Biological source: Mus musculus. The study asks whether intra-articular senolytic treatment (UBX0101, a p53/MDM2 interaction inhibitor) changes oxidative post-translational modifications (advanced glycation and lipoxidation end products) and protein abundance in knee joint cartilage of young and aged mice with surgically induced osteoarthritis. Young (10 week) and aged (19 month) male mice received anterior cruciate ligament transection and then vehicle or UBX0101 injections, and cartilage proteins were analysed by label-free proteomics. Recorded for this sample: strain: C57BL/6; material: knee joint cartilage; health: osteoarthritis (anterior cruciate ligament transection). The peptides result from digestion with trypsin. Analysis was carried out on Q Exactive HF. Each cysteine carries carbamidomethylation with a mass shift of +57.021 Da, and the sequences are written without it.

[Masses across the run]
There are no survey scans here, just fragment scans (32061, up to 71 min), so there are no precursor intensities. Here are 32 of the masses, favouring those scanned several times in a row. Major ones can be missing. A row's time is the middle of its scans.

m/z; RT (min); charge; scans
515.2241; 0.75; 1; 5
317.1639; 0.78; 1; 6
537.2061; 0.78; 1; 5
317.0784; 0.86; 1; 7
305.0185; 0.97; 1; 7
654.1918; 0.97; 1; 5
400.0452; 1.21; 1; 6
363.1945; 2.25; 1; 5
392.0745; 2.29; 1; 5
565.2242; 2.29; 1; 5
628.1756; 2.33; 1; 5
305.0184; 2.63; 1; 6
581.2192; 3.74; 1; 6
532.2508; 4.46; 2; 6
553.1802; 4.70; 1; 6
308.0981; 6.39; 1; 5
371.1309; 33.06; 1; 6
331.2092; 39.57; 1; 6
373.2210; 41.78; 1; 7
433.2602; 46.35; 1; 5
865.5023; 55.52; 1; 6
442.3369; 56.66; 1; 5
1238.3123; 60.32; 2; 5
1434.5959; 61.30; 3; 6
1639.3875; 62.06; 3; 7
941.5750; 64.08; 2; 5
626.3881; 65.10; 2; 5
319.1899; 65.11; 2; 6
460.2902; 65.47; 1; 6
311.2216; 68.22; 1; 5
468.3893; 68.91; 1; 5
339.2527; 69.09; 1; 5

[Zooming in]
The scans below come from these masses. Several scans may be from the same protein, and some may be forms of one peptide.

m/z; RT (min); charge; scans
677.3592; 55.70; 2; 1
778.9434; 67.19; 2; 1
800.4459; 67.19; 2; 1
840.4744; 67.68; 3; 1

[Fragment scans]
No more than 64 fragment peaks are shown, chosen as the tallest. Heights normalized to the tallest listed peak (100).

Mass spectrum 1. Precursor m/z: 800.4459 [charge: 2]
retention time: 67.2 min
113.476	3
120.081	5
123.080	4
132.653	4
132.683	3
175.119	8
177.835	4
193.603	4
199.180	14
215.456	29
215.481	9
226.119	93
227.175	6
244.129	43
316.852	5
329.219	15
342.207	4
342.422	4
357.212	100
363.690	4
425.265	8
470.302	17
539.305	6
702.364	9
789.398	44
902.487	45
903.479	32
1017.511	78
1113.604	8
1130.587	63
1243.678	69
Proposed sequence: [Carbamyl]-SLILLDLSYNHLR, probability 90%
Source protein: Fibromodulin (Fmod, P50608)
Peak assignments:
113.476	3 (?)
120.081	5 (?)
123.080	4 (?)
132.653	4 (?)
132.683	3 (?)
175.119	8 (y1)
177.835	4 (?)
193.603	4 (?)
199.180	14 (int LI-CO)
215.456	29 (?)
215.481	9 (?)
226.119	93 (b2-H2O)
227.175	6 (int LI)
244.129	43 (b2)
316.852	5 (?)
329.219	15 (a3)
342.207	4 (?)
342.422	4 (?)
357.212	100 (b3)
363.690	4 (?)
425.265	8 (y3)
470.302	17 (b4)
539.305	6 (y4)
702.364	9 (y5)
789.398	44 (y6)
902.487	45 (y7)
903.479	32 (?)
1017.511	78 (y8)
1113.604	8 (?)
1130.587	63 (y9)
1243.678	69 (y10)

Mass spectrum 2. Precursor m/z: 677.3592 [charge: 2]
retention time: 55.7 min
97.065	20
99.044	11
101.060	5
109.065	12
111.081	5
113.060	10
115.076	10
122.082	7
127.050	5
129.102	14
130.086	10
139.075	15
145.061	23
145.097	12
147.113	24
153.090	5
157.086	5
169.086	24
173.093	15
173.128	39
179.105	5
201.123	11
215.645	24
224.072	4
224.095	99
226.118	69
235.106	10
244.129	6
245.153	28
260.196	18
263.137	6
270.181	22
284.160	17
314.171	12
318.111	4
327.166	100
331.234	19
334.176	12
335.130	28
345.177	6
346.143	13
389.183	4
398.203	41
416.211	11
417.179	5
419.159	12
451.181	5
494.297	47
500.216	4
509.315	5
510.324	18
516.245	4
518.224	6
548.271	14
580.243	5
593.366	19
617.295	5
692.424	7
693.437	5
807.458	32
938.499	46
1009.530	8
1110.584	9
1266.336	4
Proposed sequence: [Carbamyl]-TVTAMDVVYALK, probability 90%
Source protein: Histone H4 (H4c1, P62806)
Peak assignments:
97.065	20 (?)
99.044	11 (?)
101.060	5 (?)
109.065	12 (?)
111.081	5 (?)
113.060	10 (?)
115.076	10 (?)
122.082	7 (?)
127.050	5 (?)
129.102	14 (y1-H2O)
130.086	10 (y1-NH3)
139.075	15 (?)
145.061	23 (b1)
145.097	12 (int TA-CO)
147.113	24 (y1)
153.090	5 (?)
157.086	5 (?)
169.086	24 (?)
173.093	15 (int TA)
173.128	39 (int VT-CO)
179.105	5 (?)
201.123	11 (int VT)
215.645	24 (?)
224.072	4 (?)
224.095	99 (?)
226.118	69 (b2-H2O)
235.106	10 (int YA)
244.129	6 (b2)
245.153	28 (?)
260.196	18 (y2)
263.137	6 (int VY)
270.181	22 (?)
284.160	17 (?)
314.171	12 (int DVV)
318.111	4 (int AMD)
327.166	100 (b3-H2O)
331.234	19 (y3)
334.176	12 (int VYA)
335.130	28 (?)
345.177	6 (b3)
346.143	13 (int MDV)
389.183	4 (?)
398.203	41 (b4-H2O)
416.211	11 (b4)
417.179	5 (int AMDV)
419.159	12 (int TAMD)
451.181	5 (?)
494.297	47 (y4)
500.216	4 (?)
509.315	5 (?)
510.324	18 (?)
516.245	4 (?)
518.224	6 (?)
548.271	14 (?)
580.243	5 (?)
593.366	19 (y5)
617.295	5 (?)
692.424	7 (y6)
693.437	5 (?)
807.458	32 (y7)
938.499	46 (y8)
1009.530	8 (y9)
1110.584	9 (y10)
1266.336	4 (?)

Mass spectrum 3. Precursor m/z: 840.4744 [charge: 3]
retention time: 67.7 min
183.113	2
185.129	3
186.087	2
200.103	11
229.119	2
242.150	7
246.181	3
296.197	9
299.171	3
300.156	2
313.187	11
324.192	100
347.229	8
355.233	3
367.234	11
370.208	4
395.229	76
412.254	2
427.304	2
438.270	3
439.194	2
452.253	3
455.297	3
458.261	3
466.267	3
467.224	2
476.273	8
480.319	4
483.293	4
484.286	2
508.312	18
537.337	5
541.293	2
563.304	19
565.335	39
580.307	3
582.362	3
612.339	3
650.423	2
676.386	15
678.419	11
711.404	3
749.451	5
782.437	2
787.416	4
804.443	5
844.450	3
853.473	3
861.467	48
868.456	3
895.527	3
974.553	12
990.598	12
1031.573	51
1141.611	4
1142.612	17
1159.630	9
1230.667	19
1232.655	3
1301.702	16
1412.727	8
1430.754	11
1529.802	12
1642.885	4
Proposed sequence: [Gln->pyro-Glu]-QVLALGLAQLVEAAQGLGQLSETVK, probability 99%
Source protein: Soluble scavenger receptor cysteine-rich domain-containing protein SSC5D (Ssc5d, Q8BV57)
Peak assignments:
183.113	2 (a2)
185.129	3 (int LA)
186.087	2 (int QG)
200.103	11 (int AQ)
229.119	2 (int VE)
242.150	7 (int QL)
246.181	3 (y2)
296.197	9 (a3)
299.171	3 (int QGL)
300.156	2 (int VEA)
313.187	11 (int LAQ)
324.192	100 (b3)
347.229	8 (y3)
355.233	3 (int LALG)
367.234	11 (a4)
370.208	4 (int GLAQ)
395.229	76 (b4)
412.254	2 (int AQLV)
427.304	2 (?)
438.270	3 (?)
439.194	2 (?)
452.253	3 (?)
455.297	3 (?)
458.261	3 (y4-H2O)
466.267	3 (?)
467.224	2 (?)
476.273	8 (y4)
480.319	4 (a5)
483.293	4 (?)
484.286	2 (?)
508.312	18 (b5)
537.337	5 (a6)
541.293	2 (?)
563.304	19 (y5)
565.335	39 (b6)
580.307	3 (?)
582.362	3 (?)
612.339	3 (?)
650.423	2 (a7)
676.386	15 (y6)
678.419	11 (b7)
711.404	3 (?)
749.451	5 (b8)
782.437	2 (?)
787.416	4 (y7-NH3)
804.443	5 (y7)
844.450	3 (?)
853.473	3 (?)
861.467	48 (y8)
868.456	3 (?)
895.527	3 (?)
974.553	12 (y9)
990.598	12 (b10)
1031.573	51 (y10)
1141.611	4 (y11-H2O)
1142.612	17 (y11-NH3)
1159.630	9 (y11)
1230.667	19 (y12)
1232.655	3 (?)
1301.702	16 (y13)
1412.727	8 (y14-H2O)
1430.754	11 (y14)
1529.802	12 (?)
1642.885	4 (?)

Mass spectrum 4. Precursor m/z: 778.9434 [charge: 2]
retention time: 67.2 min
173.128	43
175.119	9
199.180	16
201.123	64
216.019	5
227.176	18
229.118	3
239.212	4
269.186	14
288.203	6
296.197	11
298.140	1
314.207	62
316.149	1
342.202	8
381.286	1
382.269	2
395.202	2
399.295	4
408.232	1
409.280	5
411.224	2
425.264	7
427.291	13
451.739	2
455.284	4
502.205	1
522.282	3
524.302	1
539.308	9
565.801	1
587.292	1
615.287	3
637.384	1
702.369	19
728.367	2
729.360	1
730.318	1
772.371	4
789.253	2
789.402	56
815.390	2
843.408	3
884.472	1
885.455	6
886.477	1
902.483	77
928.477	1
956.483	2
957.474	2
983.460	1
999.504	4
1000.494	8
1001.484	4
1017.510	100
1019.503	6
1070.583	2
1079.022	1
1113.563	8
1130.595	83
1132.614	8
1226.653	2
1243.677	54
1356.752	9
Relative to scan 1, this peptide measures about 43.01 Da lighter. The peaks in common include scan 1's y3, y4, y5, y6, y7, y8, y9 and y10. Shifted by that mass: that scan's b2 to 201.12, b3 to 314.21, b4 to 427.29.
Proposed sequence: SLILLDLSYNHLR, probability 99%
Source protein: Fibromodulin (Fmod, P50608)
Peak assignments:
173.128	43 (a2)
175.119	9 (y1)
199.180	16 (int LI-CO)
201.123	64 (b2)
216.019	5 (?)
227.176	18 (int LI)
229.118	3 (int LD)
239.212	4 (?)
269.186	14 (?)
288.203	6 (y2)
296.197	11 (b3-H2O)
298.140	1 (int DLS-H2O)
314.207	62 (b3)
316.149	1 (int DLS)
342.202	8 (int LLD)
381.286	1 (?)
382.269	2 (?)
395.202	2 (y6 2+)
399.295	4 (a4)
408.232	1 (y3-NH3)
409.280	5 (b4-H2O)
411.224	2 (?)
425.264	7 (y3)
427.291	13 (b4)
451.739	2 (?)
455.284	4 (int ILLD)
502.205	1 (int SYNH)
522.282	3 (y4-NH3)
524.302	1 (?)
539.308	9 (y4)
565.801	1 (y9 2+)
587.292	1 (?)
615.287	3 (?)
637.384	1 (?)
702.369	19 (y5)
728.367	2 (?)
729.360	1 (?)
730.318	1 (?)
772.371	4 (y6-NH3)
789.253	2 (?)
789.402	56 (y6)
815.390	2 (?)
843.408	3 (?)
884.472	1 (y7-H2O)
885.455	6 (y7-NH3)
886.477	1 (?)
902.483	77 (y7)
928.477	1 (?)
956.483	2 (?)
957.474	2 (?)
983.460	1 (?)
999.504	4 (y8-H2O)
1000.494	8 (?)
1001.484	4 (?)
1017.510	100 (y8)
1019.503	6 (?)
1070.583	2 (?)
1079.022	1 (?)
1113.563	8 (y9-NH3)
1130.595	83 (y9)
1132.614	8 (b10)
1226.653	2 (y10-NH3)
1243.677	54 (y10)
1356.752	9 (y11)

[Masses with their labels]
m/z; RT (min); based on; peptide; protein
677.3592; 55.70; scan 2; [Carbamyl]-TVTAMDVVYALK; H4c1
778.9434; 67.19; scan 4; SLILLDLSYNHLR; Fmod
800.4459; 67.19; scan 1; [Carbamyl]-SLILLDLSYNHLR; Fmod
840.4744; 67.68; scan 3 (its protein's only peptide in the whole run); [Gln->pyro-Glu]-QVLALGLAQLVEAAQGLGQLSETVK; Ssc5d (rests on one peptide)